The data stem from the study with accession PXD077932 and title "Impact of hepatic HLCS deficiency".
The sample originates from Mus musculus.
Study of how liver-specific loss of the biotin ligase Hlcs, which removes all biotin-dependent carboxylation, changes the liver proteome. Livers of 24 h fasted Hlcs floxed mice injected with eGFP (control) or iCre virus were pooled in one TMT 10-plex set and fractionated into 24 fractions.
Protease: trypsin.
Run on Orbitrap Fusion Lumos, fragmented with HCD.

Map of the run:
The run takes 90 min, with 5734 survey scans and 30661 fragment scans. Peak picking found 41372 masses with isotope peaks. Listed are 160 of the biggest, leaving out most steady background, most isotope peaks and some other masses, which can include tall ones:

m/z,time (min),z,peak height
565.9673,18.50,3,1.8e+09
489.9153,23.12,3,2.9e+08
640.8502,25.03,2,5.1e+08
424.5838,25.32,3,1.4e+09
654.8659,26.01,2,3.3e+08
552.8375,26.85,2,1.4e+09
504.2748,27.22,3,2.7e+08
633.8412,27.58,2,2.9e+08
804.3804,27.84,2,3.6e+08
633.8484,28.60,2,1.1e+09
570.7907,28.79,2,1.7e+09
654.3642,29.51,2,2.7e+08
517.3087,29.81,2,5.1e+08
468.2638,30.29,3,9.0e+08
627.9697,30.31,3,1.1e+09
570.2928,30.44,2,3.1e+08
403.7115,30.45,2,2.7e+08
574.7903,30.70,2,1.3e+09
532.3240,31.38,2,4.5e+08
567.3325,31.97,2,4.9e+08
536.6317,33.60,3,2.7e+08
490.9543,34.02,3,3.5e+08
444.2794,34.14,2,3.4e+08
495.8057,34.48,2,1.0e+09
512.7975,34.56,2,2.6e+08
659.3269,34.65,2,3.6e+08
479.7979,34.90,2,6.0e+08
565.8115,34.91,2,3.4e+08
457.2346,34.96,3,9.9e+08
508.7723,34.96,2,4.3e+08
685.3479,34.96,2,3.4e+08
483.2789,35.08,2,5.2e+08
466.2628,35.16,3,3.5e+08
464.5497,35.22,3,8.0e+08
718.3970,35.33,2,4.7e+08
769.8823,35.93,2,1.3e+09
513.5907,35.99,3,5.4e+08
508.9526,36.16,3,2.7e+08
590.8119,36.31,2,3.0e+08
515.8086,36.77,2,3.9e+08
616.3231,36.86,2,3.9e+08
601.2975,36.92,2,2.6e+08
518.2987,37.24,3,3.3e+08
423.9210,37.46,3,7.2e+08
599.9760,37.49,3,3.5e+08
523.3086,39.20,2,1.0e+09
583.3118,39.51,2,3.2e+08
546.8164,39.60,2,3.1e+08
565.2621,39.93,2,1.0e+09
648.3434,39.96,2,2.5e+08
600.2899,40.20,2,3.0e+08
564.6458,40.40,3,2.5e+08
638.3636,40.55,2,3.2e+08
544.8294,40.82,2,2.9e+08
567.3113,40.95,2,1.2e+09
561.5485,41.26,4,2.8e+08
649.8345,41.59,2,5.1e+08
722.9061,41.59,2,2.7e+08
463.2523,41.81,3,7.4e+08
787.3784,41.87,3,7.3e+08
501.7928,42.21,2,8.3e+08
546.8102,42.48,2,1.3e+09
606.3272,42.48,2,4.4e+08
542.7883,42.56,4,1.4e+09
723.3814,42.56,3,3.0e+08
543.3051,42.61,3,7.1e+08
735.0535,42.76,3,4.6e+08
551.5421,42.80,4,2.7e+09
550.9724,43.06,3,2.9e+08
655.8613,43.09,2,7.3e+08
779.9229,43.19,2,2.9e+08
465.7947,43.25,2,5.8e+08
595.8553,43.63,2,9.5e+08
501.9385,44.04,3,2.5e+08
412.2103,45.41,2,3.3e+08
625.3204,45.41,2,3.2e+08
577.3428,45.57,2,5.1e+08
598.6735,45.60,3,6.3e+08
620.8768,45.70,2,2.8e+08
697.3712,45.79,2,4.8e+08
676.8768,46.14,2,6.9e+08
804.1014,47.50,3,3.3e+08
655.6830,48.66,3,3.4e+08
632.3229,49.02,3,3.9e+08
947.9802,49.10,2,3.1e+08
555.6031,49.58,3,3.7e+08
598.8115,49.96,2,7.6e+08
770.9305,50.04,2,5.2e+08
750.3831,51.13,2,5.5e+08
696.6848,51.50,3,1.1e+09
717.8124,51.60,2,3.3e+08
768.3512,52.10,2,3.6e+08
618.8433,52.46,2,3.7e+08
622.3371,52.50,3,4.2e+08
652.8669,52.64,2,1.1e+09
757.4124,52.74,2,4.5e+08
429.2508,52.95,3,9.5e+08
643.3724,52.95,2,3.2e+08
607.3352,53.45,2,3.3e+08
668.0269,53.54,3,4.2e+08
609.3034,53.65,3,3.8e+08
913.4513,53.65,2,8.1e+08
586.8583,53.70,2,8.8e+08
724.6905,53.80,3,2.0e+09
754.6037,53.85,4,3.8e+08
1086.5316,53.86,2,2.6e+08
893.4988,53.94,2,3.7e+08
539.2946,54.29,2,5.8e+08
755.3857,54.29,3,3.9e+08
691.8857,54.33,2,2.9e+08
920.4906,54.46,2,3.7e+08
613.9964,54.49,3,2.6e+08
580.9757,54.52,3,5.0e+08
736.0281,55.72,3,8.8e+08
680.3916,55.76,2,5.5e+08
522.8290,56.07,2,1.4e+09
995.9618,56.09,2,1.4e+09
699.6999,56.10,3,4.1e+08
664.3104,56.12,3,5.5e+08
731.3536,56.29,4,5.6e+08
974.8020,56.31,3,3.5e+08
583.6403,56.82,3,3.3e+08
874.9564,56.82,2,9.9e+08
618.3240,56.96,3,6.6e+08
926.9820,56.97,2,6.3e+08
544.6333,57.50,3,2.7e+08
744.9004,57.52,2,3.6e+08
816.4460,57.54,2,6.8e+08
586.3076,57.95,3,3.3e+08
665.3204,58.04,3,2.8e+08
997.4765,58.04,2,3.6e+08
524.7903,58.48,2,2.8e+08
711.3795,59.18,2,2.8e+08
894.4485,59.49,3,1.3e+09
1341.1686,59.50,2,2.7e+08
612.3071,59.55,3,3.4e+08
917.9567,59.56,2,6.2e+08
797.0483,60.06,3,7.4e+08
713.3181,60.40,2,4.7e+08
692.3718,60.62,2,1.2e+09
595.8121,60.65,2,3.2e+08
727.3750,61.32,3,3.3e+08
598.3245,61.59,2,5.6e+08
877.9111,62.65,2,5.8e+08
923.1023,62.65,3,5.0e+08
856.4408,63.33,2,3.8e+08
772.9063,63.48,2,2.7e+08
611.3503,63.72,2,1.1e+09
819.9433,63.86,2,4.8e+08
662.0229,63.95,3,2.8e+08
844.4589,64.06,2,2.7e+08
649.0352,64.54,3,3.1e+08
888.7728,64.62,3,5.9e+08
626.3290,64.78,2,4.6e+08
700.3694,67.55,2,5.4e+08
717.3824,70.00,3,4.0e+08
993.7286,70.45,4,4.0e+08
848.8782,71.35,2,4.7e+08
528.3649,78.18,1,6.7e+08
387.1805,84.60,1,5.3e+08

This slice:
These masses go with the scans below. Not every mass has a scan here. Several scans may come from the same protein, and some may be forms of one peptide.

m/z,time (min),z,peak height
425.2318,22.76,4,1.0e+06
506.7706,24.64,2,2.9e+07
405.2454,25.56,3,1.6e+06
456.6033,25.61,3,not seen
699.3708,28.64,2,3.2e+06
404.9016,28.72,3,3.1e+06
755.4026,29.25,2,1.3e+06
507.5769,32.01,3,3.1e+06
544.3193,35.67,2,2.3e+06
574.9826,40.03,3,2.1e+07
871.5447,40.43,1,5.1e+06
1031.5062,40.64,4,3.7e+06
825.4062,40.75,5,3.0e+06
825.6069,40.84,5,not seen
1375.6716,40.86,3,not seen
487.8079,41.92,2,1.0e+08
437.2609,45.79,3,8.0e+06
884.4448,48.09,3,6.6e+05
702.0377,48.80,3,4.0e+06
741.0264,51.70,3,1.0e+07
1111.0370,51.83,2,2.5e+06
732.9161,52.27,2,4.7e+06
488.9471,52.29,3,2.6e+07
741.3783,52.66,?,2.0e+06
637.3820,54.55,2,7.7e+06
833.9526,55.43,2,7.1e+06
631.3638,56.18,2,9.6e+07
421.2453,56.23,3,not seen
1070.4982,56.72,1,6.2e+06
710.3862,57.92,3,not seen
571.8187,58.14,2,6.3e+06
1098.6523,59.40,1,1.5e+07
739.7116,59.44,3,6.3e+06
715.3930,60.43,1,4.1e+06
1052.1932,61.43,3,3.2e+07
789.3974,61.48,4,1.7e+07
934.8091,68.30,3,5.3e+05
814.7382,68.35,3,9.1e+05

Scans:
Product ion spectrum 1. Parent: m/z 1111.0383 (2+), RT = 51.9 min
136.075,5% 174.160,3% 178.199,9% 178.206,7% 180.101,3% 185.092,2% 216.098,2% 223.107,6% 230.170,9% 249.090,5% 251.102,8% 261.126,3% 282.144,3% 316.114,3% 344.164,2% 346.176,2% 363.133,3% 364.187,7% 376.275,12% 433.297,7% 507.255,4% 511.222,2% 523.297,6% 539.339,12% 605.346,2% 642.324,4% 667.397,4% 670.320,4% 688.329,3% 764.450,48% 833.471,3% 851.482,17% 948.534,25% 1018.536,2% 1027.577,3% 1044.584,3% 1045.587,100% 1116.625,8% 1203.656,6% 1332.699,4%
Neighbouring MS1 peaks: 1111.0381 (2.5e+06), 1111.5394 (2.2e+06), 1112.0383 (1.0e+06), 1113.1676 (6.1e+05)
Assignment: SYLM[Oxidation]TNYESAPPSPQYK[TMT6plex] (99%)
Protein: Gamma-glutamylcyclotransferase (Ggct, Q9D7X8)
Interpreted peaks:
y1	376.275
y2	539.339
y3	667.397
y4	764.450
y5	851.482
y6	948.534
y7	1045.587
y8	1116.625
y9	1203.656
y10	1332.699
b2	251.102
b3	364.187
b4	511.222
y5-H2O	833.471
y7-H2O	1027.577
b3-H2O	346.176
a2	223.107
internal PS	185.092
internal TN	216.098
internal M[Oxidation]T	249.090
internal LM[Oxidation]	261.126
internal PPS	282.144
internal M[Oxidation]TN	363.133
internal PPSPQ	507.255
internal PPSPQY	670.320
Y immonium	136.075
whole tag	230.170

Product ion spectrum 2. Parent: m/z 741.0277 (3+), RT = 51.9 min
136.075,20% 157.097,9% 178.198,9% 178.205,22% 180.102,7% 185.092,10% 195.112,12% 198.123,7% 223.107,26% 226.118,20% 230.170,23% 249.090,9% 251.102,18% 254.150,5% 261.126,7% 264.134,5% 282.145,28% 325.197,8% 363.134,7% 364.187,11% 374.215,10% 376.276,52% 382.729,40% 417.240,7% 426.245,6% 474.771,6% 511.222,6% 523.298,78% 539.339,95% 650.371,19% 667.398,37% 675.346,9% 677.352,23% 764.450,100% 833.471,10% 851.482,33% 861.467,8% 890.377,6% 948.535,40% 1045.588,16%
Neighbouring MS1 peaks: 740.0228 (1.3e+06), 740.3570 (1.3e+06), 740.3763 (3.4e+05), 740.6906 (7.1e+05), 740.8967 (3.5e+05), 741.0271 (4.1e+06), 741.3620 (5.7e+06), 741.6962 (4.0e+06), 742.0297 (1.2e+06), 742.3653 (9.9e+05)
The same neutral mass as scan 1, at another charge and at about the same time. The peaks in common include that scan's b4, y1, y2, y3, y4, y5, y6 and y7.
Assignment: SYLM[Oxidation]TNYESAPPSPQYK[TMT6plex] (99%)
Protein: Gamma-glutamylcyclotransferase (Ggct, Q9D7X8)
Interpreted peaks:
y1	376.276
y2	539.339
y3	667.398
y4	764.450
y4^2+	382.729
y5	851.482
y5^2+	426.245
y6	948.535
y6^2+	474.771
y7	1045.588
y7^2+	523.298
b2	251.102
b3	364.187
b4	511.222
y3-NH3	650.371
y4-NH3^2+	374.215
y5-H2O	833.471
y5-H2O^2+	417.240
a2	223.107
internal PS-CO	157.097
internal PS	185.092
internal PP	195.112
internal PQ-CO	198.123
internal PQ	226.118
internal M[Oxidation]T	249.090
internal LM[Oxidation]	261.126
internal PPS-H2O	264.134
internal PPS	282.145
internal M[Oxidation]TN	363.134
Y immonium	136.075
whole tag	230.170

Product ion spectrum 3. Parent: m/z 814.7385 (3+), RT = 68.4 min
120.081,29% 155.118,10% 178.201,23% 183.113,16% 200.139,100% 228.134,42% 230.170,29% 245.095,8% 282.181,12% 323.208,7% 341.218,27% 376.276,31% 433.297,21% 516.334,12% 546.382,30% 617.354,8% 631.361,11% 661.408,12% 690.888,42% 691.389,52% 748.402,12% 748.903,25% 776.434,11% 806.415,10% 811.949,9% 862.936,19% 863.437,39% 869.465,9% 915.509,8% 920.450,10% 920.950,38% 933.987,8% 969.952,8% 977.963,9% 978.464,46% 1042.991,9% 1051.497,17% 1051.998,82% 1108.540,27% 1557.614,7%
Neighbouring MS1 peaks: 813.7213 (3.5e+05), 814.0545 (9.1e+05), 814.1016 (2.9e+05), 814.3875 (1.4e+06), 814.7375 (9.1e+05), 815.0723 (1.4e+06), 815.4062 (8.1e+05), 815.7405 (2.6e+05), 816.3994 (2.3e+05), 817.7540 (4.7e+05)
Assignment: NLLFDDNDDFSTIRDDIGK[TMT6plex] (99%)
Protein: Ubiquitin carboxyl-terminal hydrolase 40 (Usp40, Q8BWR4)
Interpreted peaks:
y1	376.276
y2	433.297
y3	546.382
y4	661.408
y5	776.434
y9^2+	617.354
y10^2+	690.888
y11^2+	748.402
y13^2+	862.936
y14^2+	920.450
y15^2+	977.963
y16^2+	1051.497
b2	228.134
b3	341.218
y6-NH3	915.509
y16-NH3^2+	1042.991
b3-H2O	323.208
a2	200.139
F immonium	120.081
whole tag	230.170
y10^2+ M+1	691.389
y13^2+ M+1	863.437

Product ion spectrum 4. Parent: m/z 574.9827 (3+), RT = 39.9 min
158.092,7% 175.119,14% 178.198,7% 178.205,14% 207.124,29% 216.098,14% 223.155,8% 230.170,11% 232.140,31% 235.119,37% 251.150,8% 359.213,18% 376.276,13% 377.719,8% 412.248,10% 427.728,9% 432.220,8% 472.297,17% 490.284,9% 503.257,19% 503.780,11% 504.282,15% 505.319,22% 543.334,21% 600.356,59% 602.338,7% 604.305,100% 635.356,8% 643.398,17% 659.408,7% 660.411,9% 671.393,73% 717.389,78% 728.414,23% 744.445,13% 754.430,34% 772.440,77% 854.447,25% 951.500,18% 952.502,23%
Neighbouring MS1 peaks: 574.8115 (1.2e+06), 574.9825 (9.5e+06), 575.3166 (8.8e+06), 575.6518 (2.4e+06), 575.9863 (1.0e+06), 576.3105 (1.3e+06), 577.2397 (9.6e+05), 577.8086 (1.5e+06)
Assignment: [TMT6plex]-EIAGATPHITAAEGR (99%)
Protein: MICOS complex subunit Mic60 (Immt, Q8CAQ8)
Interpreted peaks:
y1	175.119
y2	232.140
y4	432.220
y5	503.257
y6	604.305
y7	717.389
y8	854.447
y8^2+	427.728
y9	951.500
b1	359.213
b2	472.297
b3	543.334
b4	600.356
b5	671.393
b6	772.440
b8^2+	503.780
y1-NH3	158.092
b6-H2O	754.430
a5	643.398
a6	744.445
internal PH-CO	207.124
internal HI-CO	223.155
internal PH	235.119
internal HI	251.150
whole tag	230.170

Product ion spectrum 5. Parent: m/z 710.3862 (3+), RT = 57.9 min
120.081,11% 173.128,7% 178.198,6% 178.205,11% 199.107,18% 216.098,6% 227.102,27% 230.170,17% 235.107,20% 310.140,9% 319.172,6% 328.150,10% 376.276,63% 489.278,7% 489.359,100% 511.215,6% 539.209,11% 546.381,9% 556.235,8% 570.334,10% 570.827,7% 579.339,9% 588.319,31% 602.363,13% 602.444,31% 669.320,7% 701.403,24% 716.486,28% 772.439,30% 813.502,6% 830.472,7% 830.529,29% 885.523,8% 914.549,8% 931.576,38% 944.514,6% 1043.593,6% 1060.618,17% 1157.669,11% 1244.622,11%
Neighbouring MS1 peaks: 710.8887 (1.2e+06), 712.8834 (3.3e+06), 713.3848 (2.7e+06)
Assignment: [TMT6plex]-ASAELALGENNEVLK[Acetyl]SGR (90%)
Protein: Aspartate aminotransferase, mitochondrial (Got2, P05202)
Interpreted peaks:
y3	319.172
y4	489.278
y5	602.363
y7	830.472
y8	944.514
y11	1244.622
b4	588.319
b5	701.403
b6	772.439
b7	885.523
whole tag	230.170

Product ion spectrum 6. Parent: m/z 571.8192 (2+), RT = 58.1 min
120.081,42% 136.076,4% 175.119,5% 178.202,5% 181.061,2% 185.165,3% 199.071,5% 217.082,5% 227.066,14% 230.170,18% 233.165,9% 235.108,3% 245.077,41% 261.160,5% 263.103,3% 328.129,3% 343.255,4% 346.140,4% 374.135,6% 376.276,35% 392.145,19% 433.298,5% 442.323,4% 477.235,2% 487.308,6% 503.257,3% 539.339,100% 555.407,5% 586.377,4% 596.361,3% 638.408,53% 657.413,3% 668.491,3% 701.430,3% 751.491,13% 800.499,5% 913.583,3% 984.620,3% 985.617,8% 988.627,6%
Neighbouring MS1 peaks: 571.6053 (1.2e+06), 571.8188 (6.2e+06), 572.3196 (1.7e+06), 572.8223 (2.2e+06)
Assignment: EDFLVYK[TMT6plex] (99%)
Protein: Golgi integral membrane protein 4 (Golim4, Q8BXA1)
Interpreted peaks:
y1	376.276
y2	539.339
y3	638.408
y4	751.491
b2	245.077
b3	392.145
b2-H2O	227.066
b3-H2O	374.135
a2	217.082
internal FL-CO	233.165
internal DF-CO	235.108
internal FL	261.160
internal DF	263.103
F immonium	120.081
Y immonium	136.076
whole tag	230.170

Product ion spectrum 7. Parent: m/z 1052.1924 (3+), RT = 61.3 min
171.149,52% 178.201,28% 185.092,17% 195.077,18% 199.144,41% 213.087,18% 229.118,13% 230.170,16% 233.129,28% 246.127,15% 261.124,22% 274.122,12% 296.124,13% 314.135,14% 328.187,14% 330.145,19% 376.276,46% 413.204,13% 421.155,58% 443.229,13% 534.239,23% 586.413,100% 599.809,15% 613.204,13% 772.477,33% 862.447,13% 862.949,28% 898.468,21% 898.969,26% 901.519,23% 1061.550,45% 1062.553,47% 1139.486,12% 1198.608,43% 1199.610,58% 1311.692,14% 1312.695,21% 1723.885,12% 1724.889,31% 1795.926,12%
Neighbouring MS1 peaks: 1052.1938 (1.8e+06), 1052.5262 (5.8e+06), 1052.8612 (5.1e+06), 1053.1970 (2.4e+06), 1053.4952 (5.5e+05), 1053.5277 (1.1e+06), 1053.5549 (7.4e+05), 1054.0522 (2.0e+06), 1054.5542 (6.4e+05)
Assignment: VVETDPSPYC[Carbamidomethyl]IVAPDTVIHC[Carbamidomethyl]EGEPIK[TMT6plex] (90%)
Protein: Transitional endoplasmic reticulum ATPase (Vcp, Q01853)
Interpreted peaks:
y1	376.276
y3	586.413
y5	772.477
y6	901.519
y7	1061.550
y8	1198.608
y8^2+	599.809
y9	1311.692
y13	1723.885
y13^2+	862.447
b2	199.144
b3	328.187
a2	171.149
internal PS	185.092
internal DP	213.087
internal VE	229.118
internal PY-CO	233.129
internal C[Carbamidomethyl]I-CO	246.127
internal PY	261.124
internal C[Carbamidomethyl]I	274.122
internal TDP-H2O	296.124
internal TDP	314.135
internal PDTV	413.204
internal PYC[Carbamidomethyl]	421.155
internal PYC[Carbamidomethyl]I	534.239
whole tag	230.170
y7 M+1	1062.553
y8 M+1	1199.610
y9 M+1	1312.695

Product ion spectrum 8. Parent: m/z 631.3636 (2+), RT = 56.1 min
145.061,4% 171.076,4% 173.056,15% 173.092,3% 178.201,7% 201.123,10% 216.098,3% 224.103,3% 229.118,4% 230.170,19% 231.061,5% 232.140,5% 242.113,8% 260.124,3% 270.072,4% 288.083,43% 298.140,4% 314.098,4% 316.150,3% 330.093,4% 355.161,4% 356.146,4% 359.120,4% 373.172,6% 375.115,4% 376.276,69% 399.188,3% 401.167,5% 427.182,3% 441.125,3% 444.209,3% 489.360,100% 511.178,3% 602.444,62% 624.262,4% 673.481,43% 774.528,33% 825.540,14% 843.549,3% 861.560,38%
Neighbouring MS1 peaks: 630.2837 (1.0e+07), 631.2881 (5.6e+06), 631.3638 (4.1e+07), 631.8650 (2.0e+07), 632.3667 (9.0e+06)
Assignment: GDDLSTAILK[TMT6plex] (99%)
Protein: Transitional endoplasmic reticulum ATPase (Vcp, Q01853)
Interpreted peaks:
y1	376.276
y2	489.360
y3	602.444
y4	673.481
y5	774.528
y6	861.560
b2	173.056
b3	288.083
b4	401.167
y6-H2O	843.549
b3-H2O	270.072
a2	145.061
a4	373.172
internal TA	173.092
internal LS	201.123
internal DL	229.118
internal DD	231.061
internal STA-H2O	242.113
internal STA	260.124
internal DLS-H2O	298.140
internal DLS	316.150
whole tag	230.170

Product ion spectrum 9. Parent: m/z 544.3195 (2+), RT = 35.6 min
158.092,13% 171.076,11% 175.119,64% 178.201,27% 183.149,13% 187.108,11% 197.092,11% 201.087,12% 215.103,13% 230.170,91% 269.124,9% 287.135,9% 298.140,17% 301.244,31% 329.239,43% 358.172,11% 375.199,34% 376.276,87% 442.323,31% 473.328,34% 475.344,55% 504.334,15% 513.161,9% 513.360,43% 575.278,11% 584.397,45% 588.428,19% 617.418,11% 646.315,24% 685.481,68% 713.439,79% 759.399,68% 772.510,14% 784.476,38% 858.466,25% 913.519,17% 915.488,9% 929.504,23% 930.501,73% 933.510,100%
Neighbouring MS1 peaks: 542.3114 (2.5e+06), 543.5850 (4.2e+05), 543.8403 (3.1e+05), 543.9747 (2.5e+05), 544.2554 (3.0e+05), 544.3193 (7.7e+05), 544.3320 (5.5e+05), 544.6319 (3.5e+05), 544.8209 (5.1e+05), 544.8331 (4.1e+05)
Assignment: [TMT6plex]-VLAAEAER (99%)
Protein: General transcription factor II-I (Gtf2i, Q9ESZ8)
Interpreted peaks:
y1	175.119
y3	375.199
y5	575.278
y6	646.315
y7	759.399
b1	329.239
b2	442.323
b3	513.360
b4	584.397
b5	713.439
b6	784.476
b7	913.519
y1-NH3	158.092
y2-NH3	287.135
y3-NH3	358.172
a1	301.244
internal AE	201.087
whole tag	230.170

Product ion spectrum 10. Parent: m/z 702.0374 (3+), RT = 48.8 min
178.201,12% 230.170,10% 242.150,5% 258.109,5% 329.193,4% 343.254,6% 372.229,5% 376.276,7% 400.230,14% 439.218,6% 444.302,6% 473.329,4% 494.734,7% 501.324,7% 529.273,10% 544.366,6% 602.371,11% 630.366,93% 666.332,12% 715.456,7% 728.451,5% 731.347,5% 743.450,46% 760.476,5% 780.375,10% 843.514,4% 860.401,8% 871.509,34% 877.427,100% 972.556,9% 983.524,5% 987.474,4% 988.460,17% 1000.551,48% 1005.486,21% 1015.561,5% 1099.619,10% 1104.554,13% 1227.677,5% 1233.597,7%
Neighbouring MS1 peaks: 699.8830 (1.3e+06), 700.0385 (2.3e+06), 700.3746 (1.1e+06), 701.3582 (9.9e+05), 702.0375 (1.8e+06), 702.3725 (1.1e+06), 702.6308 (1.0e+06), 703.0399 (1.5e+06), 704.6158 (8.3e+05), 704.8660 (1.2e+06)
Assignment: [TMT6plex]-LTGELQEVQPNHEAGPR (99%)
Protein: Golgi integral membrane protein 4 (Golim4, Q8BXA1)
Interpreted peaks:
y3	329.193
y4	400.230
y5	529.273
y6	666.332
y7	780.375
y8	877.427
y8^2+	439.218
y9	1005.486
y10	1104.554
y11	1233.597
b1	343.254
b2	444.302
b3	501.324
b4	630.366
b5	743.450
b6	871.509
b7	1000.551
b8	1099.619
b9	1227.677
y8-NH3	860.401
y9-H2O	987.474
y9-NH3	988.460
y9-NH3^2+	494.734
b7-NH3	983.524
a3	473.329
a4	602.371
a5	715.456
a6	843.514
a7	972.556
internal LQ	242.150
internal QE	258.109
whole tag	230.170

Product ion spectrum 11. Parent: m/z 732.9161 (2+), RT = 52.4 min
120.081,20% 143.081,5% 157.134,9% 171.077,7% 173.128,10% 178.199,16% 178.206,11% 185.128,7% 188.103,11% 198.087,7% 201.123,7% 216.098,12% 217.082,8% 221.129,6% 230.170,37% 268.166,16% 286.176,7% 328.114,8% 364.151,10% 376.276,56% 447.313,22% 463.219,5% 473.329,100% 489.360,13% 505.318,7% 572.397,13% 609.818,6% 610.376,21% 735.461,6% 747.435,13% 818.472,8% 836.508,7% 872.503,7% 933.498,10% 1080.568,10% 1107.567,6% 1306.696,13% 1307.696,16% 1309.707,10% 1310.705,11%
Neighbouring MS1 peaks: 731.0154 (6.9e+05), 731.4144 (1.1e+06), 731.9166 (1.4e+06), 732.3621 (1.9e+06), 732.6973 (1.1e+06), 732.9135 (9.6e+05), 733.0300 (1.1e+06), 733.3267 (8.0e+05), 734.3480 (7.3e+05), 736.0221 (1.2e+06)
Assignment: SEFVILRDEK[TMT6plex] (99%)
Protein: Tyrosine--tRNA ligase, cytoplasmic (Yars1, Q91WQ3)
Interpreted peaks:
y1	376.276
y2	505.318
b2	217.082
b3	364.151
b4	463.219
y5-NH3	872.503
F immonium	120.081
whole tag	230.170

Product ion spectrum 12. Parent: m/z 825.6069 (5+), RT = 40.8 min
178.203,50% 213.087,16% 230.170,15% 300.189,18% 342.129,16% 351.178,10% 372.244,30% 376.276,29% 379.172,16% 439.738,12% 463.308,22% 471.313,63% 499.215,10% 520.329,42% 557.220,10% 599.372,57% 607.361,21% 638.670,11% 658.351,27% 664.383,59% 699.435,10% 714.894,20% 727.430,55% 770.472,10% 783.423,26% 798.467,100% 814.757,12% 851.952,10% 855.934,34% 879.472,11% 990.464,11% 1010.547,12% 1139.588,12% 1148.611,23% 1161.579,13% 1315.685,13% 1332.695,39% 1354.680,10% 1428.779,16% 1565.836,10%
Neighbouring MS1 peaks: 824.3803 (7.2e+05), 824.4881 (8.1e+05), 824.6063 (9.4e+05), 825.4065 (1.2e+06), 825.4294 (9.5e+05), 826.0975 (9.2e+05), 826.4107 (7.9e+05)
Assignment: [TMT6plex]-AAVQQAPDESQM[Oxidation]AQTPDGTQLPSGHPSPATSQGSGSK[TMT6plex] isolated at M+1 (98%)
Protein: 5-aminolevulinate synthase, non-specific, mitochondrial (Alas1, Q8VC19)
Interpreted peaks:
y1	376.276
y2	463.308
y3	520.329
y4	607.361
y5	664.383
y7	879.472
y10	1148.611
y12	1332.695
y16^2+	855.934
y22^2+	1161.579
b2	372.244
b3	471.313
b4	599.372
b5	727.430
b6	798.467
b8	1010.547
b9	1139.588
b11	1354.680
a5	699.435
a6	770.472
internal PD	213.087
internal PDE	342.129
internal PSGH	379.172
internal PDGTQ	499.215
internal PDESQ	557.220
whole tag	230.170

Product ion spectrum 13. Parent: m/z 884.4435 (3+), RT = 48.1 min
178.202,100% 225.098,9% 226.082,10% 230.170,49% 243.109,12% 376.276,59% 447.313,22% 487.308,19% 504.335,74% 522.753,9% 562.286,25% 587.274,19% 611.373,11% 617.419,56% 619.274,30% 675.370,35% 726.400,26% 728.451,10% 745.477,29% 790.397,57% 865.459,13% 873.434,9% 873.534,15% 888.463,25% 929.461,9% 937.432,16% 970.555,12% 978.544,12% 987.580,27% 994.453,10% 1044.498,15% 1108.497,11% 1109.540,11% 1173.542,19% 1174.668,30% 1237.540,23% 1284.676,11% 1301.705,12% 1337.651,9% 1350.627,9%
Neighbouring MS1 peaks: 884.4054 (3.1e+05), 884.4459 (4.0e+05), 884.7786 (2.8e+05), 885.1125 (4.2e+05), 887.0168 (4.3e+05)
Assignment: [TMT6plex]-NM[Oxidation]ALDM[Oxidation]GNEIDAQNQQIQK[TMT6plex] (99%)
Protein: Synaptosomal-associated protein 23 (Snap23, O09044)
Interpreted peaks:
y1	376.276
y2	504.335
y3	617.419
y4	745.477
y5	873.534
y6	987.580
y9	1301.705
b3	562.286
b4	675.370
b5	790.397
b6	937.432
b7	994.453
b8	1108.497
b9	1237.540
b10	1350.627
y2-NH3	487.308
y4-NH3	728.451
y6-NH3	970.555
y9-NH3	1284.676
b4-CH4SO	611.373
b5-CH4SO	726.400
b6-CH4SO	873.434
b8-CH4SO	1044.498
b9-CH4SO	1173.542
internal QN	243.109
whole tag	230.170

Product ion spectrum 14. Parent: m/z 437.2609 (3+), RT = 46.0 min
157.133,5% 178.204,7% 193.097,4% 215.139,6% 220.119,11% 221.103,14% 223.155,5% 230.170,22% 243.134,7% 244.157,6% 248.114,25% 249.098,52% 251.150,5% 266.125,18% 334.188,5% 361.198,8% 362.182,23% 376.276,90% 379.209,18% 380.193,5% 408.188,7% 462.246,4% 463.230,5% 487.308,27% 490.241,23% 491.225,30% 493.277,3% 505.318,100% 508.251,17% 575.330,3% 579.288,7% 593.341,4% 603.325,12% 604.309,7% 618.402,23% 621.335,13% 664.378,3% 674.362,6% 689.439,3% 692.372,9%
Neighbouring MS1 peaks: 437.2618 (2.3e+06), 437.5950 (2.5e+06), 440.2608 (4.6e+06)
Assignment: QHIELALEK[TMT6plex] (99%)
Protein: MICOS complex subunit Mic60 (Immt, Q8CAQ8)
Interpreted peaks:
y1	376.276
y2	505.318
y3	618.402
y4	689.439
b2	266.125
b3	379.209
b4	508.251
b5	621.335
b6	692.372
y2-H2O	487.308
y2-H2O^2+	244.157
b2-H2O	248.114
b2-NH3	249.098
b3-H2O	361.198
b3-NH3	362.182
b4-H2O	490.241
b4-NH3	491.225
b5-H2O	603.325
b5-NH3	604.309
b6-H2O	674.362
a5	593.341
a6	664.378
internal IE-CO	215.139
internal HI-CO	223.155
internal IE	243.134
internal HI	251.150
internal HIE	380.193
internal HIEL	493.277
whole tag	230.170

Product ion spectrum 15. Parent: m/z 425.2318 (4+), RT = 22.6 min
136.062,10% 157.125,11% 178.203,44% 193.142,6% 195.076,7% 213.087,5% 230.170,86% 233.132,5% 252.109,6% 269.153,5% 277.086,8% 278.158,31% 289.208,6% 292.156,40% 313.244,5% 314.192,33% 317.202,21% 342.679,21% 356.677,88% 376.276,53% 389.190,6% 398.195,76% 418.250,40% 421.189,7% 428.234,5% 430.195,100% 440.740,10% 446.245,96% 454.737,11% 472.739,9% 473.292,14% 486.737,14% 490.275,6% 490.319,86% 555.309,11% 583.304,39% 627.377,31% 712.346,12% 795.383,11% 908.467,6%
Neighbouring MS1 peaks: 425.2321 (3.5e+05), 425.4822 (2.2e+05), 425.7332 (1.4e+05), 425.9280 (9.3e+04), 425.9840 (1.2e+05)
Assignment: [TMT6plex]-SEHEM[Oxidation]LVHNK[TMT6plex] (99%)
Protein: E3 ubiquitin-protein ligase DTX3L (Dtx3l, Q3UIR3)
Interpreted peaks:
y1	376.276
y2	490.319
y3	627.377
y3^2+	314.192
b1	317.202
b2	446.245
b3	583.304
b3^2+	292.156
b4	712.346
b4^2+	356.677
b5^2+	430.195
b6^2+	486.737
y2-NH3	473.292
b2-H2O	428.234
b5-CH4SO	795.383
b5-H2O^2+	421.189
b6-CH4SO	908.467
a1	289.208
a2	418.250
a3	555.309
internal HN	252.109
internal EM[Oxidation]	277.086
whole tag	230.170

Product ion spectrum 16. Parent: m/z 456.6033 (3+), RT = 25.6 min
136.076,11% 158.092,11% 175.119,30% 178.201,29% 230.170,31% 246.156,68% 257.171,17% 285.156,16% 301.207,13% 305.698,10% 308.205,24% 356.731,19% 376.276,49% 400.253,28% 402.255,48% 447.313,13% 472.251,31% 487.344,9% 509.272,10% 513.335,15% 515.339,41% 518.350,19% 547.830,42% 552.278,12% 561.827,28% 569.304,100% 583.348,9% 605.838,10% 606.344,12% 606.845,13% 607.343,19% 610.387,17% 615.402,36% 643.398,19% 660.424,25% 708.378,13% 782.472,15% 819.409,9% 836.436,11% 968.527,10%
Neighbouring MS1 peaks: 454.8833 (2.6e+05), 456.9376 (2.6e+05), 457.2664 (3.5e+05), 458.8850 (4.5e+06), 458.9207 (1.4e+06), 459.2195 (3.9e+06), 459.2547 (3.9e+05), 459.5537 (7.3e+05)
Assignment: [TMT6plex]-ATLQRPPEAR (99%)
Protein: Ubiquitin carboxyl-terminal hydrolase 40 (Usp40, Q8BWR4)
Interpreted peaks:
y1	175.119
y2	246.156
y4	472.251
y5	569.304
y5^2+	285.156
b1	301.207
b2	402.255
b3	515.339
b4	643.398
b5^2+	400.253
b8^2+	561.827
y1-NH3	158.092
y5-NH3	552.278
y6-NH3	708.378
y7-NH3	836.436
b5-NH3	782.472
a3	487.344
a4	615.402
whole tag	230.170

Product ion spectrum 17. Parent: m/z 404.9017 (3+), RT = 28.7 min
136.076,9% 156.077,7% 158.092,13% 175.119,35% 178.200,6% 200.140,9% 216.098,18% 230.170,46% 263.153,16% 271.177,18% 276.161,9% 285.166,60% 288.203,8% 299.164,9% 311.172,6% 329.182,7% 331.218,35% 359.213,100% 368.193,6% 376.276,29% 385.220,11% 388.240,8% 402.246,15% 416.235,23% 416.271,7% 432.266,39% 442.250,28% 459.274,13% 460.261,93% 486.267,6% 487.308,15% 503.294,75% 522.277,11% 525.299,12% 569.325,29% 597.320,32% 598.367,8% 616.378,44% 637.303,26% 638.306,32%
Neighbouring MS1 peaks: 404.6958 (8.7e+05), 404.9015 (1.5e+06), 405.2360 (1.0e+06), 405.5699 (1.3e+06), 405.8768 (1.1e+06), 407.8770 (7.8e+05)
Assignment: [TMT6plex]-ETHLTNLR (99%)
Protein: ELKS/Rab6-interacting/CAST family member 1 (Erc1, Q99MI1)
Interpreted peaks:
y1	175.119
y2	288.203
y3	402.246
y4	503.294
y5	616.378
b1	359.213
b2	460.261
b3	597.320
b3^2+	299.164
y1-NH3	158.092
y2-NH3	271.177
y3-NH3	385.220
y4-NH3	486.267
y5-H2O	598.367
b2-H2O	442.250
a1	331.218
a2	432.266
a3	569.325
internal TN	216.098
internal LTN-H2O	311.172
internal LTN	329.182
whole tag	230.170

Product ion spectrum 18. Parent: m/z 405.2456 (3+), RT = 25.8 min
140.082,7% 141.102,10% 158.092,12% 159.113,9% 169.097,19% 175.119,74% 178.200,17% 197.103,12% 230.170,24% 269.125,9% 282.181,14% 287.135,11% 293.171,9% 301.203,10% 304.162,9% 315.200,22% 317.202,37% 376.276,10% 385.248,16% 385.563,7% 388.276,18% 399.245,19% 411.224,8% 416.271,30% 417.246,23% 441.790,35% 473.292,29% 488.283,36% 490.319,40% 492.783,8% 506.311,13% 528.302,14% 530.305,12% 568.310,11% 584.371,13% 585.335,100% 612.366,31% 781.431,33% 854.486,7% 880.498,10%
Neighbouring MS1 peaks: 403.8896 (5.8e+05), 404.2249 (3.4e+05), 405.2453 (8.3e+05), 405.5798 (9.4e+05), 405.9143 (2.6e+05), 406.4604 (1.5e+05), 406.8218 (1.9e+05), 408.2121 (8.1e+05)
Assignment: [TMT6plex]-SVGRPALER (99%)
Protein: Dipeptidyl peptidase 3 (Dpp3, Q99KK7)
Interpreted peaks:
y1	175.119
y2	304.162
y3	417.246
y4	488.283
y5	585.335
y5^2+	293.171
b1	317.202
b2	416.271
b3	473.292
b4^2+	315.200
b6^2+	399.245
y1-NH3	158.092
y2-NH3	287.135
y5-NH3	568.310
y7-NH3	781.431
y8-NH3	880.498
b4-NH3	612.366
a2	388.276
internal PA-CO	141.102
internal PA	169.097
internal PAL	282.181
internal PALE	411.224
whole tag	230.170

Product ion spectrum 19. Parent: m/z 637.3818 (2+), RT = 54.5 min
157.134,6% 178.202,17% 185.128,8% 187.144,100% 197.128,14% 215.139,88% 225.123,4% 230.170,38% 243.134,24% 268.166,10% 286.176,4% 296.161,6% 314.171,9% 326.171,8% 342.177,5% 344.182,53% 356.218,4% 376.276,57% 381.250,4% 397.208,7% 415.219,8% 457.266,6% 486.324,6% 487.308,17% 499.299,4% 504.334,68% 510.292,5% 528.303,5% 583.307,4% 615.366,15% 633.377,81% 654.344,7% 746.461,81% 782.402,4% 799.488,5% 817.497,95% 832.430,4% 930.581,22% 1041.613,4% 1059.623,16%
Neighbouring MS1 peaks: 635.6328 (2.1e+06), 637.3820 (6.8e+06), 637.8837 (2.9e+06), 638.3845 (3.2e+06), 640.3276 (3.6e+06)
Assignment: TLEIALEQK[TMT6plex] (99%)
Protein: ELKS/Rab6-interacting/CAST family member 1 (Erc1, Q99MI1)
Interpreted peaks:
y1	376.276
y2	504.334
y3	633.377
y4	746.461
y5	817.497
y6	930.581
y7	1059.623
b2	215.139
b3	344.182
b4	457.266
b5	528.303
y2-H2O	486.324
y2-NH3	487.308
y3-H2O	615.366
y5-H2O	799.488
y7-H2O	1041.613
b2-H2O	197.128
b3-H2O	326.171
b5-H2O	510.292
a2	187.144
internal IA-CO	157.134
internal IA	185.128
internal LE-H2O	225.123
internal LE	243.134
internal EIA-H2O	296.161
internal EIA	314.171
internal LEI	356.218
whole tag	230.170

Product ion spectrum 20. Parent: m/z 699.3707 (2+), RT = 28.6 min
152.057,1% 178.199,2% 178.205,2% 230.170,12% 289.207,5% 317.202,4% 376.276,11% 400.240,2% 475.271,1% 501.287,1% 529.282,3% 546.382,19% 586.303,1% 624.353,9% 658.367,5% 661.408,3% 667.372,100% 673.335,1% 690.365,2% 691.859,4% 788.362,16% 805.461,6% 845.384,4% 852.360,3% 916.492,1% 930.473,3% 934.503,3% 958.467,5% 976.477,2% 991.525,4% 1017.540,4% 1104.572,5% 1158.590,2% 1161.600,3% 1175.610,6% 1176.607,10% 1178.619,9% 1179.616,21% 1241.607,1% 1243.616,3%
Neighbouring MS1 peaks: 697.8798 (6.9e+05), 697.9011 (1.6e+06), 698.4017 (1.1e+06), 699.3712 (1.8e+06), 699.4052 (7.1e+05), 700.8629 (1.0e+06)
Assignment: [TMT6plex]-SM[Oxidation]EGSDGIK[TMT6plex] (99%)
Protein: E3 ubiquitin-protein ligase DTX3L (Dtx3l, Q3UIR3)
Interpreted peaks:
y1	376.276
y3	546.382
y4	661.408
y6	805.461
y7	934.503
b1	317.202
b6	852.360
y7-H2O	916.492
y8-CH4SO	1017.540
b2-CH4SO	400.240
b3-CH4SO	529.282
b4-CH4SO	586.303
b5-CH4SO	673.335
b6-CH4SO	788.362
b7-CH4SO	845.384
b8-CH4SO	958.467
a1	289.207
prec-CH4SO^2+	667.372
prec-H2O^2+	690.365
whole tag	230.170

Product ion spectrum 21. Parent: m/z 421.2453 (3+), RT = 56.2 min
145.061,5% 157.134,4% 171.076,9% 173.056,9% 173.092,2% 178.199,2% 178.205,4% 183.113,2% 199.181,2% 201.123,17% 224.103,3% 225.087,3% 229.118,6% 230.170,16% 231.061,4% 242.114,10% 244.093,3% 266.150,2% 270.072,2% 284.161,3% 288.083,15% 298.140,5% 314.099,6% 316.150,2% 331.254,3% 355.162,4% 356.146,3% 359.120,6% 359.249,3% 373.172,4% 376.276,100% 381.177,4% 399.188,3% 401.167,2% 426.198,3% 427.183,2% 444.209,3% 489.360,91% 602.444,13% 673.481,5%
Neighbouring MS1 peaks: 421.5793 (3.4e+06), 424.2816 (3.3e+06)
The same neutral mass as scan 8, in a different charge state and at about the same time. Recurring here: scan 8's b2, b3, b4, y1, y2, y3 and y4.
Assignment: GDDLSTAILK[TMT6plex] (99%)
Protein: Transitional endoplasmic reticulum ATPase (Vcp, Q01853)
Interpreted peaks:
y1	376.276
y2	489.360
y3	602.444
y4	673.481
b2	173.056
b3	288.083
b4	401.167
y1-NH3	359.249
b3-H2O	270.072
a2	145.061
a4	373.172
internal TA	173.092
internal LS-H2O	183.113
internal LS	201.123
internal DL	229.118
internal DD	231.061
internal DLS-H2O	298.140
internal DLS	316.150
whole tag	230.170

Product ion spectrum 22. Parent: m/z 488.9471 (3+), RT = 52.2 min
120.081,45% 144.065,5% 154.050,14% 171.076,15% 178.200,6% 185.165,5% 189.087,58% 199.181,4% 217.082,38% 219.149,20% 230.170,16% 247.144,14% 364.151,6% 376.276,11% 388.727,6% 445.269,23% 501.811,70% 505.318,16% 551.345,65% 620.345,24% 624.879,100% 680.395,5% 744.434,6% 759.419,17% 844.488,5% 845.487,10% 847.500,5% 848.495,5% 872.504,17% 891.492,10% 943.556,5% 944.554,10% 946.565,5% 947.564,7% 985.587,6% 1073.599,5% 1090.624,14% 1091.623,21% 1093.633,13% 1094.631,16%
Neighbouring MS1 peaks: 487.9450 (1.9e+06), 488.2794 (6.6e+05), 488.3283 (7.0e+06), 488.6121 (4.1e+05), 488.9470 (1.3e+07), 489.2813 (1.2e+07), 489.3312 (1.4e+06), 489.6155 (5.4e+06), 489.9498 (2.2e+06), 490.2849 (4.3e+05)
Same neutral mass as scan 11, in a different charge state and at about the same time. Shared peaks include scan 11's b2, b3, y1 and y2.
Assignment: SEFVILRDEK[TMT6plex] (99%)
Protein: Tyrosine--tRNA ligase, cytoplasmic (Yars1, Q91WQ3)
Interpreted peaks:
y1	376.276
y2	505.318
y3	620.345
y4^2+	388.727
y5^2+	445.269
y6^2+	501.811
y7^2+	551.345
y8^2+	624.879
b2	217.082
b3	364.151
b7	845.487
y4-NH3	759.419
y5-NH3	872.504
y6-NH3	985.587
y9-H2O^2+	680.395
a2	189.087
internal FV-CO	219.149
internal FV	247.144
F immonium	120.081
whole tag	230.170

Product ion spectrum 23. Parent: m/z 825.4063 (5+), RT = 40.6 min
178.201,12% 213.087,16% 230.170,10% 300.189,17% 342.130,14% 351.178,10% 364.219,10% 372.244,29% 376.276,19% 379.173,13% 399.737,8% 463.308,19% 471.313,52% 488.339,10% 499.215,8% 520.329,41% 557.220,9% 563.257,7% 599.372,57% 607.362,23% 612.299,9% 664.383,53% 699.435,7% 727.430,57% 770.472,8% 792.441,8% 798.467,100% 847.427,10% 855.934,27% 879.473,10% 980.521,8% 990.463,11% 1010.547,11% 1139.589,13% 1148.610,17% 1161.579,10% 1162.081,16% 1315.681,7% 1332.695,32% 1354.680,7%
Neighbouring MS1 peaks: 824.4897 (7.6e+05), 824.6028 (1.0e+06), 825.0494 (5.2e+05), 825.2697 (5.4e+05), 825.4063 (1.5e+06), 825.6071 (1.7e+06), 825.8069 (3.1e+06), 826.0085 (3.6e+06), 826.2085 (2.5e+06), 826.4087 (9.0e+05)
Assignment: [TMT6plex]-AAVQQAPDESQM[Oxidation]AQTPDGTQLPSGHPSPATSQGSGSK[TMT6plex] (99%)
Protein: 5-aminolevulinate synthase, non-specific, mitochondrial (Alas1, Q8VC19)
Interpreted peaks:
y1	376.276
y2	463.308
y3	520.329
y4	607.362
y5	664.383
y6	792.441
y7	879.473
y8	980.521
y10	1148.610
y12	1332.695
y16^2+	855.934
y22^2+	1161.579
b2	372.244
b3	471.313
b4	599.372
b5	727.430
b6	798.467
b8	1010.547
b9	1139.589
b11	1354.680
y12-NH3	1315.681
y16-NH3^2+	847.427
a5	699.435
a6	770.472
internal PD	213.087
internal PDE	342.130
internal PSGH	379.173
internal PDGTQ	499.215
internal PDESQ	557.220
internal PSGHPS	563.257
internal PDGTQL	612.299
whole tag	230.170
y22^2+ M+1	1162.081

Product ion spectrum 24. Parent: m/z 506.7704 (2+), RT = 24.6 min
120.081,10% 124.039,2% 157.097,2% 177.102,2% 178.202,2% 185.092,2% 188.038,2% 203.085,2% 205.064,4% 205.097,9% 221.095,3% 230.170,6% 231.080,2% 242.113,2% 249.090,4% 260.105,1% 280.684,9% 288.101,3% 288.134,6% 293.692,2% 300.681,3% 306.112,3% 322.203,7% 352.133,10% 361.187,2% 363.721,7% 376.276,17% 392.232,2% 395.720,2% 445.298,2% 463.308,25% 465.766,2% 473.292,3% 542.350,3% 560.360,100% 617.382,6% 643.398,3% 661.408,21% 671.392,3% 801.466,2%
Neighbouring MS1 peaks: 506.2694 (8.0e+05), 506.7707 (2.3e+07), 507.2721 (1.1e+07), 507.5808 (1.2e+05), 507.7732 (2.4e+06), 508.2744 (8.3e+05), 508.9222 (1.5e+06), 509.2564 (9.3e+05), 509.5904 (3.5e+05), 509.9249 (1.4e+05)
Assignment: FGM[Oxidation]TPSK[TMT6plex] (99%)
Protein: Transitional endoplasmic reticulum ATPase (Vcp, Q01853)
Interpreted peaks:
y1	376.276
y2	463.308
y3	560.360
y4	661.408
b2	205.097
b3	352.133
y2-H2O	445.298
y3-H2O	542.350
y4-H2O	643.398
y4-H2O^2+	322.203
y5-H2O^2+	395.720
y6-CH4SO	801.466
b3-CH4SO	288.134
a2	177.102
internal PS-CO	157.097
internal PS	185.092
internal GM[Oxidation]	205.064
internal M[Oxidation]T-CO	221.095
internal M[Oxidation]T-H2O	231.080
internal M[Oxidation]T	249.090
internal GM[Oxidation]T-H2O	288.101
internal GM[Oxidation]T	306.112
F immonium	120.081
whole tag	230.170

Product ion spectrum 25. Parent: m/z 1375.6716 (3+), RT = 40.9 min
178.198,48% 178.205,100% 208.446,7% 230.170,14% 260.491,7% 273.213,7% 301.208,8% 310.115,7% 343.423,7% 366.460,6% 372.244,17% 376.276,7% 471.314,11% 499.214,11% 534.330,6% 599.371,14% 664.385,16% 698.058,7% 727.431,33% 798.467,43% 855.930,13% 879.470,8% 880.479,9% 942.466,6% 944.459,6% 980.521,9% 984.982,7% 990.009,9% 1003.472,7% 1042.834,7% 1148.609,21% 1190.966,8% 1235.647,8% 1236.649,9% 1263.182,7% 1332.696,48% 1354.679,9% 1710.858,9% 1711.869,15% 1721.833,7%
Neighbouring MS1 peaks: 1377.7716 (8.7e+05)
Assignment: [TMT6plex]-AAVQQAPDESQM[Oxidation]AQTPDGTQLPSGHPSPATSQGSGSK[TMT6plex] isolated at M+2 (55%) or [TMT6plex]-AAVQQAPDESQM[Oxidation]AQ[Deamidated]TPDGTQLPSGHPSPATSQGSGSK[TMT6plex] isolated at M+1 (15%) or [TMT6plex]-AAVQQAPDESQM[Oxidation]AQTPDGTQ[Deamidated]LPSGHPSPATSQGSGSK[TMT6plex] isolated at M+1 (15%) or other (15%)
Protein: 5-aminolevulinate synthase, non-specific, mitochondrial (Alas1, Q8VC19)
Interpreted peaks (first sequence):
y1	376.276
y5	664.385
y7	879.470
y8	980.521
y10	1148.609
y11	1235.647
y12	1332.696
y16	1710.858
y16^2+	855.930
b1	301.208
b2	372.244
b3	471.314
b4	599.371
b5	727.431
b6	798.467
b11	1354.679
a1	273.213
internal PDGTQ	499.214
whole tag	230.170
y7 M+1	880.479
y11 M+1	1236.649
y16 M+1	1711.869

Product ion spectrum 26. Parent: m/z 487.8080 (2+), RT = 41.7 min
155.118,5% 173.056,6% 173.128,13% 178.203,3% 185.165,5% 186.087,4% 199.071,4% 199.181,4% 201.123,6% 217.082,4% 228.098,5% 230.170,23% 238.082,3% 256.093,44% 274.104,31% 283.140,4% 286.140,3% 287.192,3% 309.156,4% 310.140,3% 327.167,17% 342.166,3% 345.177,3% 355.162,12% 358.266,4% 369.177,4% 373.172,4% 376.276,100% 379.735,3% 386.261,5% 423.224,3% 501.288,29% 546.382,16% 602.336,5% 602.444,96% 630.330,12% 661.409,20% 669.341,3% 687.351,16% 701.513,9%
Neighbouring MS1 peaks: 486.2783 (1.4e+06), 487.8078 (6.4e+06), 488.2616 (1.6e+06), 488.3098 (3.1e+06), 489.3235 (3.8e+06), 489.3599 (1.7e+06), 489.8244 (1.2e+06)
Assignment: GDTVLLK[TMT6plex] (85%) or other (15%)
Protein: Transitional endoplasmic reticulum ATPase (Vcp, Q01853) (or a close relative)
Interpreted peaks:
y1	376.276
y3	602.444
y4	701.513
b2	173.056
b3	274.104
b4	373.172
y1-H2O	358.266
b3-H2O	256.093
b4-H2O	355.162
a4	345.177
internal TV-CO	173.128
internal DT-H2O	199.071
internal TV	201.123
internal DT	217.082
whole tag	230.170

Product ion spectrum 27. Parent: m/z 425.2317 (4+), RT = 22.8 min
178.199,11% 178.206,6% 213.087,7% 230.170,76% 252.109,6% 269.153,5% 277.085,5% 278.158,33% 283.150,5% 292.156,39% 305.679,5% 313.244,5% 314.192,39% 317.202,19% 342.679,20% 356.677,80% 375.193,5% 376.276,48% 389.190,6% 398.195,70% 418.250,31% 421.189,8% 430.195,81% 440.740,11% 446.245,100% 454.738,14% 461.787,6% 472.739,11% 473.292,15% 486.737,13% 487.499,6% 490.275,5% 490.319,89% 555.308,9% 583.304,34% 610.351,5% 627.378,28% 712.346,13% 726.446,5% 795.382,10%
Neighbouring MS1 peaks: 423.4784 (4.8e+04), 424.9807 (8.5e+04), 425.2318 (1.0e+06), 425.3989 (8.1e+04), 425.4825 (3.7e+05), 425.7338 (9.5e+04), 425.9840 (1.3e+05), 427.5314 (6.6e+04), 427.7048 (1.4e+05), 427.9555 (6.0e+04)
Same precursor as scan 15 and at about the same time. Shared peaks include scan 15's b4, b4^2+, b5^2+, b6^2+, y1, y2, y3 and y3^2+.
Assignment: [TMT6plex]-SEHEM[Oxidation]LVHNK[TMT6plex] (99%)
Protein: E3 ubiquitin-protein ligase DTX3L (Dtx3l, Q3UIR3)
Interpreted peaks:
y1	376.276
y2	490.319
y3	627.378
y3^2+	314.192
y4	726.446
b1	317.202
b2	446.245
b3	583.304
b3^2+	292.156
b4	712.346
b4^2+	356.677
b5^2+	430.195
b6^2+	486.737
y2-NH3	473.292
y3-NH3	610.351
y3-NH3^2+	305.679
b3-H2O^2+	283.150
b5-CH4SO	795.382
b5-H2O^2+	421.189
a2	418.250
a3	555.308
internal HN	252.109
internal EM[Oxidation]	277.085
whole tag	230.170

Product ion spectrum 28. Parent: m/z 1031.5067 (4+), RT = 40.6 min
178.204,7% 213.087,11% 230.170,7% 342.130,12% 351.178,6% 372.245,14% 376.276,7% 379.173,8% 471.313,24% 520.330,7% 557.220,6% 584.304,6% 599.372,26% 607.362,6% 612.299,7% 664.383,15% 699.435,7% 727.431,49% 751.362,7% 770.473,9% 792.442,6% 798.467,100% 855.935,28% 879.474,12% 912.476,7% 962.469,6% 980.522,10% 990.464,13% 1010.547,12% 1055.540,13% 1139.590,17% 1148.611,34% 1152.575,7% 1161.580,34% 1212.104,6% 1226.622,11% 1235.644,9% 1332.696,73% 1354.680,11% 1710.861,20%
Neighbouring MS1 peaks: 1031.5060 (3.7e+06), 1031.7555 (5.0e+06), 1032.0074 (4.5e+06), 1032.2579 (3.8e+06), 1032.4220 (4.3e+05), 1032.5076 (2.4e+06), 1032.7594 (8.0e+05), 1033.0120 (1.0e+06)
The same neutral mass as scan 23, in a different charge state and at about the same time. The peaks in common include that scan's y5, y6, y7, y8, y10, y12, y16^2+ and y22^2+.
Assignment: [TMT6plex]-AAVQQAPDESQM[Oxidation]AQTPDGTQLPSGHPSPATSQGSGSK[TMT6plex] (99%)
Protein: 5-aminolevulinate synthase, non-specific, mitochondrial (Alas1, Q8VC19)
Interpreted peaks:
y1	376.276
y3	520.330
y4	607.362
y5	664.383
y6	792.442
y7	879.474
y8	980.522
y10	1148.611
y11	1235.644
y12	1332.696
y16	1710.861
y16^2+	855.935
y17^2+	912.476
y20^2+	1055.540
y22^2+	1161.580
y23^2+	1212.104
b2	372.245
b3	471.313
b4	599.372
b5	727.431
b6	798.467
b8	1010.547
b9	1139.590
b10	1226.622
b11	1354.680
y22-H2O^2+	1152.575
a5	699.435
a6	770.473
internal PD	213.087
internal PDE	342.130
internal PSGH	379.173
internal PDESQ	557.220
internal PDGTQL	612.299
whole tag	230.170

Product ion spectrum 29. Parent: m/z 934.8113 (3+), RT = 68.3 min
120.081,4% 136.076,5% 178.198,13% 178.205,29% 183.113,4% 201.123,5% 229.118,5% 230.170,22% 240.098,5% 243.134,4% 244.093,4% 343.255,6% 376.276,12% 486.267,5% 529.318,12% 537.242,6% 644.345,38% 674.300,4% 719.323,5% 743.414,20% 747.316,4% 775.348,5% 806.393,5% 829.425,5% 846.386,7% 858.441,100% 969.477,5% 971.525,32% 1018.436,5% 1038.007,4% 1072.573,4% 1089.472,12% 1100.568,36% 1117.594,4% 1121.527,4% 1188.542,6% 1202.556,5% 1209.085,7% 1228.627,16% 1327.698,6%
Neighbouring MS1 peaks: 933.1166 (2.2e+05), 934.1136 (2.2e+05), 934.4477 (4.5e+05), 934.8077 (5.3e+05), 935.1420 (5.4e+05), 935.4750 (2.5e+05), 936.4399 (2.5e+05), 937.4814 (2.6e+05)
Assignment: [TMT6plex]-LADDVDLEQVANETHGHVGADLAAL (90%)
Protein: Transitional endoplasmic reticulum ATPase (Vcp, Q01853)
Interpreted peaks:
b1	343.255
b3	529.318
b4	644.345
b5	743.414
b6	858.441
b7	971.525
b8	1100.568
b9	1228.627
b10	1327.698
a8	1072.573
internal DL-CO	201.123
internal DL	229.118
internal LE	243.134
internal NE	244.093
whole tag	230.170

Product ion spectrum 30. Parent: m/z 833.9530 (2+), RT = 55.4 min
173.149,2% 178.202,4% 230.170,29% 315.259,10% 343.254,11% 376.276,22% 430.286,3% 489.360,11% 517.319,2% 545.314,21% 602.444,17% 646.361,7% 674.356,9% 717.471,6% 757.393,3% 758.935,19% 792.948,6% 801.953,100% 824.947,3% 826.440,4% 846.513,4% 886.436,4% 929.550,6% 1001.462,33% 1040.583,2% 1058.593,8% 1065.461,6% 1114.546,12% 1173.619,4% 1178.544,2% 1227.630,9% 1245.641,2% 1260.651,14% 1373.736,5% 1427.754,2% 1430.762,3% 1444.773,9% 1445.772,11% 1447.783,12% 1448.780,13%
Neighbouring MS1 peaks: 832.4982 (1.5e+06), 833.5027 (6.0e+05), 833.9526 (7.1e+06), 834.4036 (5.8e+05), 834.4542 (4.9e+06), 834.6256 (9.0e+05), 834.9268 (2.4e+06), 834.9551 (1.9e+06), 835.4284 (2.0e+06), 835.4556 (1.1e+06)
Assignment: [TMT6plex]-ISDEM[Oxidation]EDIIK[TMT6plex] (99%)
Protein: Gamma-glutamylcyclotransferase (Ggct, Q9D7X8)
Interpreted peaks:
y1	376.276
y2	489.360
y3	602.444
y4	717.471
y5	846.513
b1	343.254
b2	430.286
b3	545.314
b4	674.356
b7	1065.461
b8	1178.544
y6-CH4SO	929.550
y7-CH4SO	1058.593
y8-CH4SO	1173.619
y9-CH4SO	1260.651
b5-CH4SO	757.393
b6-CH4SO	886.436
b7-CH4SO	1001.462
b8-CH4SO	1114.546
b9-CH4SO	1227.630
a1	315.259
a3	517.319
a4	646.361
prec-CH4SO^2+	801.953
prec-H2O^2+	824.947
whole tag	230.170

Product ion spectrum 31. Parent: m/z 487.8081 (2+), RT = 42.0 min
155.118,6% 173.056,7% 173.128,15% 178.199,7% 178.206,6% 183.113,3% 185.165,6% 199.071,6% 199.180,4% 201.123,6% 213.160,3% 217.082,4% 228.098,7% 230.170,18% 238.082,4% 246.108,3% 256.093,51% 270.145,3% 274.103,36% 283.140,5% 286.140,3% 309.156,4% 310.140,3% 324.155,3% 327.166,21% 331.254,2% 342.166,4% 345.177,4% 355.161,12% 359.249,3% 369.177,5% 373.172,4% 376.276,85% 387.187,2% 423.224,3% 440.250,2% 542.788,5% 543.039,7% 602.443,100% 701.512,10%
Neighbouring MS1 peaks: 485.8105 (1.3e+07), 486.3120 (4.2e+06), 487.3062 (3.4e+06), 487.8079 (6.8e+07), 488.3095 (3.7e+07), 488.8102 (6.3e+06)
The same precursor as scan 26 and at about the same time. The peaks in common include scan 26's b2, b3, b4, y1, y3 and y4.
Assignment: GDTVLLK[TMT6plex] (85%) or other (15%)
Protein: Transitional endoplasmic reticulum ATPase (Vcp, Q01853) (or a close relative)
Interpreted peaks:
y1	376.276
y3	602.443
y4	701.512
b2	173.056
b3	274.103
b4	373.172
y1-NH3	359.249
b3-H2O	256.093
b4-H2O	355.161
a3	246.108
a4	345.177
internal TV-CO	173.128
internal TV-H2O	183.113
internal VL-CO	185.165
internal DT-H2O	199.071
internal TV	201.123
internal VL	213.160
internal DT	217.082
whole tag	230.170

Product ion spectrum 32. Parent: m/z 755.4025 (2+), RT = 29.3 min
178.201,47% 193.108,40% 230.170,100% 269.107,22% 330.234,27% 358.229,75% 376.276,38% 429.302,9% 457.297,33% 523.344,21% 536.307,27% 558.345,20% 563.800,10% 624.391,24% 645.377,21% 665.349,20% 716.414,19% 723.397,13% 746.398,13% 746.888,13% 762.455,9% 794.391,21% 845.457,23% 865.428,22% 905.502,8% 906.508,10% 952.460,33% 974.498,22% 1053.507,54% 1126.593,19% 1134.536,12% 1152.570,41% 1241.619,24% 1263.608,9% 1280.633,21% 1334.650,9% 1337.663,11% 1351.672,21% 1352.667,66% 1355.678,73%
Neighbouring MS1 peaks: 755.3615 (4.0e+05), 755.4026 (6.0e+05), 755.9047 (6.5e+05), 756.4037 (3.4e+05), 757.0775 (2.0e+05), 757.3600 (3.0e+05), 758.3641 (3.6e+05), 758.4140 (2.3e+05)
Assignment: [TMT6plex]-QVTSAEEC[Carbamidomethyl]K[TMT6plex] (99%)
Protein: Transportin-3 (Tnpo3, Q6P2B1)
Interpreted peaks:
y1	376.276
y2	536.307
y3	665.349
y4	794.391
y5	865.428
y6	952.460
y7	1053.507
y8	1152.570
b1	358.229
b2	457.297
b3	558.345
b4	645.377
b5	716.414
b6	845.457
b7	974.498
b8	1134.536
a1	330.234
a2	429.302
prec-H2O^2+	746.398
prec-NH3^2+	746.888
whole tag	230.170

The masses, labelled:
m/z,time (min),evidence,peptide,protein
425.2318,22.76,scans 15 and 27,[TMT6plex]-SEHEM[Oxidation]LVHNK[TMT6plex],Dtx3l
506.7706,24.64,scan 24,FGM[Oxidation]TPSK[TMT6plex],Vcp
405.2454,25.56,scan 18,[TMT6plex]-SVGRPALER,Dpp3
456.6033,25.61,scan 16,[TMT6plex]-ATLQRPPEAR,Usp40
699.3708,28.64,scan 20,[TMT6plex]-SM[Oxidation]EGSDGIK[TMT6plex],Dtx3l
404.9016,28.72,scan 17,[TMT6plex]-ETHLTNLR,Erc1
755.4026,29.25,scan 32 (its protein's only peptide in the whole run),[TMT6plex]-QVTSAEEC[Carbamidomethyl]K[TMT6plex],Tnpo3 (rests on one peptide)
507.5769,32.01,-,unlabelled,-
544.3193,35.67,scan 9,[TMT6plex]-VLAAEAER,Gtf2i
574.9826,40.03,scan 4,[TMT6plex]-EIAGATPHITAAEGR,Immt
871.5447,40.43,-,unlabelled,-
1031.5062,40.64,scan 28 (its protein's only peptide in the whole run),[TMT6plex]-AAVQQAPDESQM[Oxidation]AQTPDGTQLPSGHPSPATSQGSGSK[TMT6plex],Alas1 (rests on one peptide)
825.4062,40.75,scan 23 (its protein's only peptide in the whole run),[TMT6plex]-AAVQQAPDESQM[Oxidation]AQTPDGTQLPSGHPSPATSQGSGSK[TMT6plex],Alas1 (rests on one peptide)
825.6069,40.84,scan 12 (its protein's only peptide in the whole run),[TMT6plex]-AAVQQAPDESQM[Oxidation]AQTPDGTQLPSGHPSPATSQGSGSK[TMT6plex] isolated at M+1,Alas1 (rests on one peptide)
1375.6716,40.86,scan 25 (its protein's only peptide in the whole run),[TMT6plex]-AAVQQAPDESQM[Oxidation]AQTPDGTQLPSGHPSPATSQGSGSK[TMT6plex] isolated at M+2 (uncertain),Alas1 (rests on one peptide)
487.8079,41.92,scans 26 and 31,GDTVLLK[TMT6plex],Vcp (or a close relative)
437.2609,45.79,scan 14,QHIELALEK[TMT6plex],Immt
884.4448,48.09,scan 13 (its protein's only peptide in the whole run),[TMT6plex]-NM[Oxidation]ALDM[Oxidation]GNEIDAQNQQIQK[TMT6plex],Snap23 (rests on one peptide)
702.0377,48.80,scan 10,[TMT6plex]-LTGELQEVQPNHEAGPR,Golim4
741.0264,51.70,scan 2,SYLM[Oxidation]TNYESAPPSPQYK[TMT6plex],Ggct
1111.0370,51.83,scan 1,SYLM[Oxidation]TNYESAPPSPQYK[TMT6plex],Ggct
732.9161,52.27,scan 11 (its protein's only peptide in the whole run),SEFVILRDEK[TMT6plex],Yars1 (rests on one peptide)
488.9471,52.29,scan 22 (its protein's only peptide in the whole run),SEFVILRDEK[TMT6plex],Yars1 (rests on one peptide)
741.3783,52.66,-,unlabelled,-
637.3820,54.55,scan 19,TLEIALEQK[TMT6plex],Erc1
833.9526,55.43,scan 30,[TMT6plex]-ISDEM[Oxidation]EDIIK[TMT6plex],Ggct
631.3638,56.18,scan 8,GDDLSTAILK[TMT6plex],Vcp
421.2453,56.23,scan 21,GDDLSTAILK[TMT6plex],Vcp
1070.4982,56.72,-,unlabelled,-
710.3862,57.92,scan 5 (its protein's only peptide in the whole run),[TMT6plex]-ASAELALGENNEVLK[Acetyl]SGR,Got2 (rests on one peptide)
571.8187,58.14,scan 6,EDFLVYK[TMT6plex],Golim4
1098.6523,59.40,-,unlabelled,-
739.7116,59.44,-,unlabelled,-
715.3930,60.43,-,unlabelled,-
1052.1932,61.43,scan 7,VVETDPSPYC[Carbamidomethyl]IVAPDTVIHC[Carbamidomethyl]EGEPIK[TMT6plex],Vcp
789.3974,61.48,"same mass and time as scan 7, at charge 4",VVETDPSPYC[Carbamidomethyl]IVAPDTVIHC[Carbamidomethyl]EGEPIK[TMT6plex],Vcp
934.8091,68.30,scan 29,[TMT6plex]-LADDVDLEQVANETHGHVGADLAAL,Vcp
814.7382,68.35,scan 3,NLLFDDNDDFSTIRDDIGK[TMT6plex],Usp40

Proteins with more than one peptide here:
- Scans 1, 2 and 30: 2 peptides of Gamma-glutamylcyclotransferase (Ggct, Q9D7X8). These scans cover residues 124-140 and 172-181 of its 188 residues.
- Scans 3 and 16: 2 peptides of Ubiquitin carboxyl-terminal hydrolase 40 (Usp40, Q8BWR4). These scans cover residues 482-491 and 1168-1186 of its 1235 residues.
- Scans 4 and 14: 2 peptides of MICOS complex subunit Mic60 (Immt, Q8CAQ8). These scans cover residues 315-329 and 427-435 of its 757 residues.
- Scans 6 and 10: 2 peptides of Golgi integral membrane protein 4 (Golim4, Q8BXA1). These scans cover residues 87-93 and 248-264 of its 655 residues.
- Scans 7, 8, 21, 24, 26, 29 and 31: 5 peptides of Transitional endoplasmic reticulum ATPase (Vcp, Q01853). These scans cover residues 9-18, 54-60, 165-190, 390-414 and 506-512 of its 806 residues. 1 of the peptides could also come from a close relative.
- Scans 15, 20 and 27: 2 peptides of E3 ubiquitin-protein ligase DTX3L (Dtx3l, Q3UIR3). These scans cover residues 70-79 and 177-185 of its 748 residues.
- Scans 17 and 19: 2 peptides of ELKS/Rab6-interacting/CAST family member 1 (Erc1, Q99MI1). These scans cover residues 698-706 and 910-917 of its 1120 residues.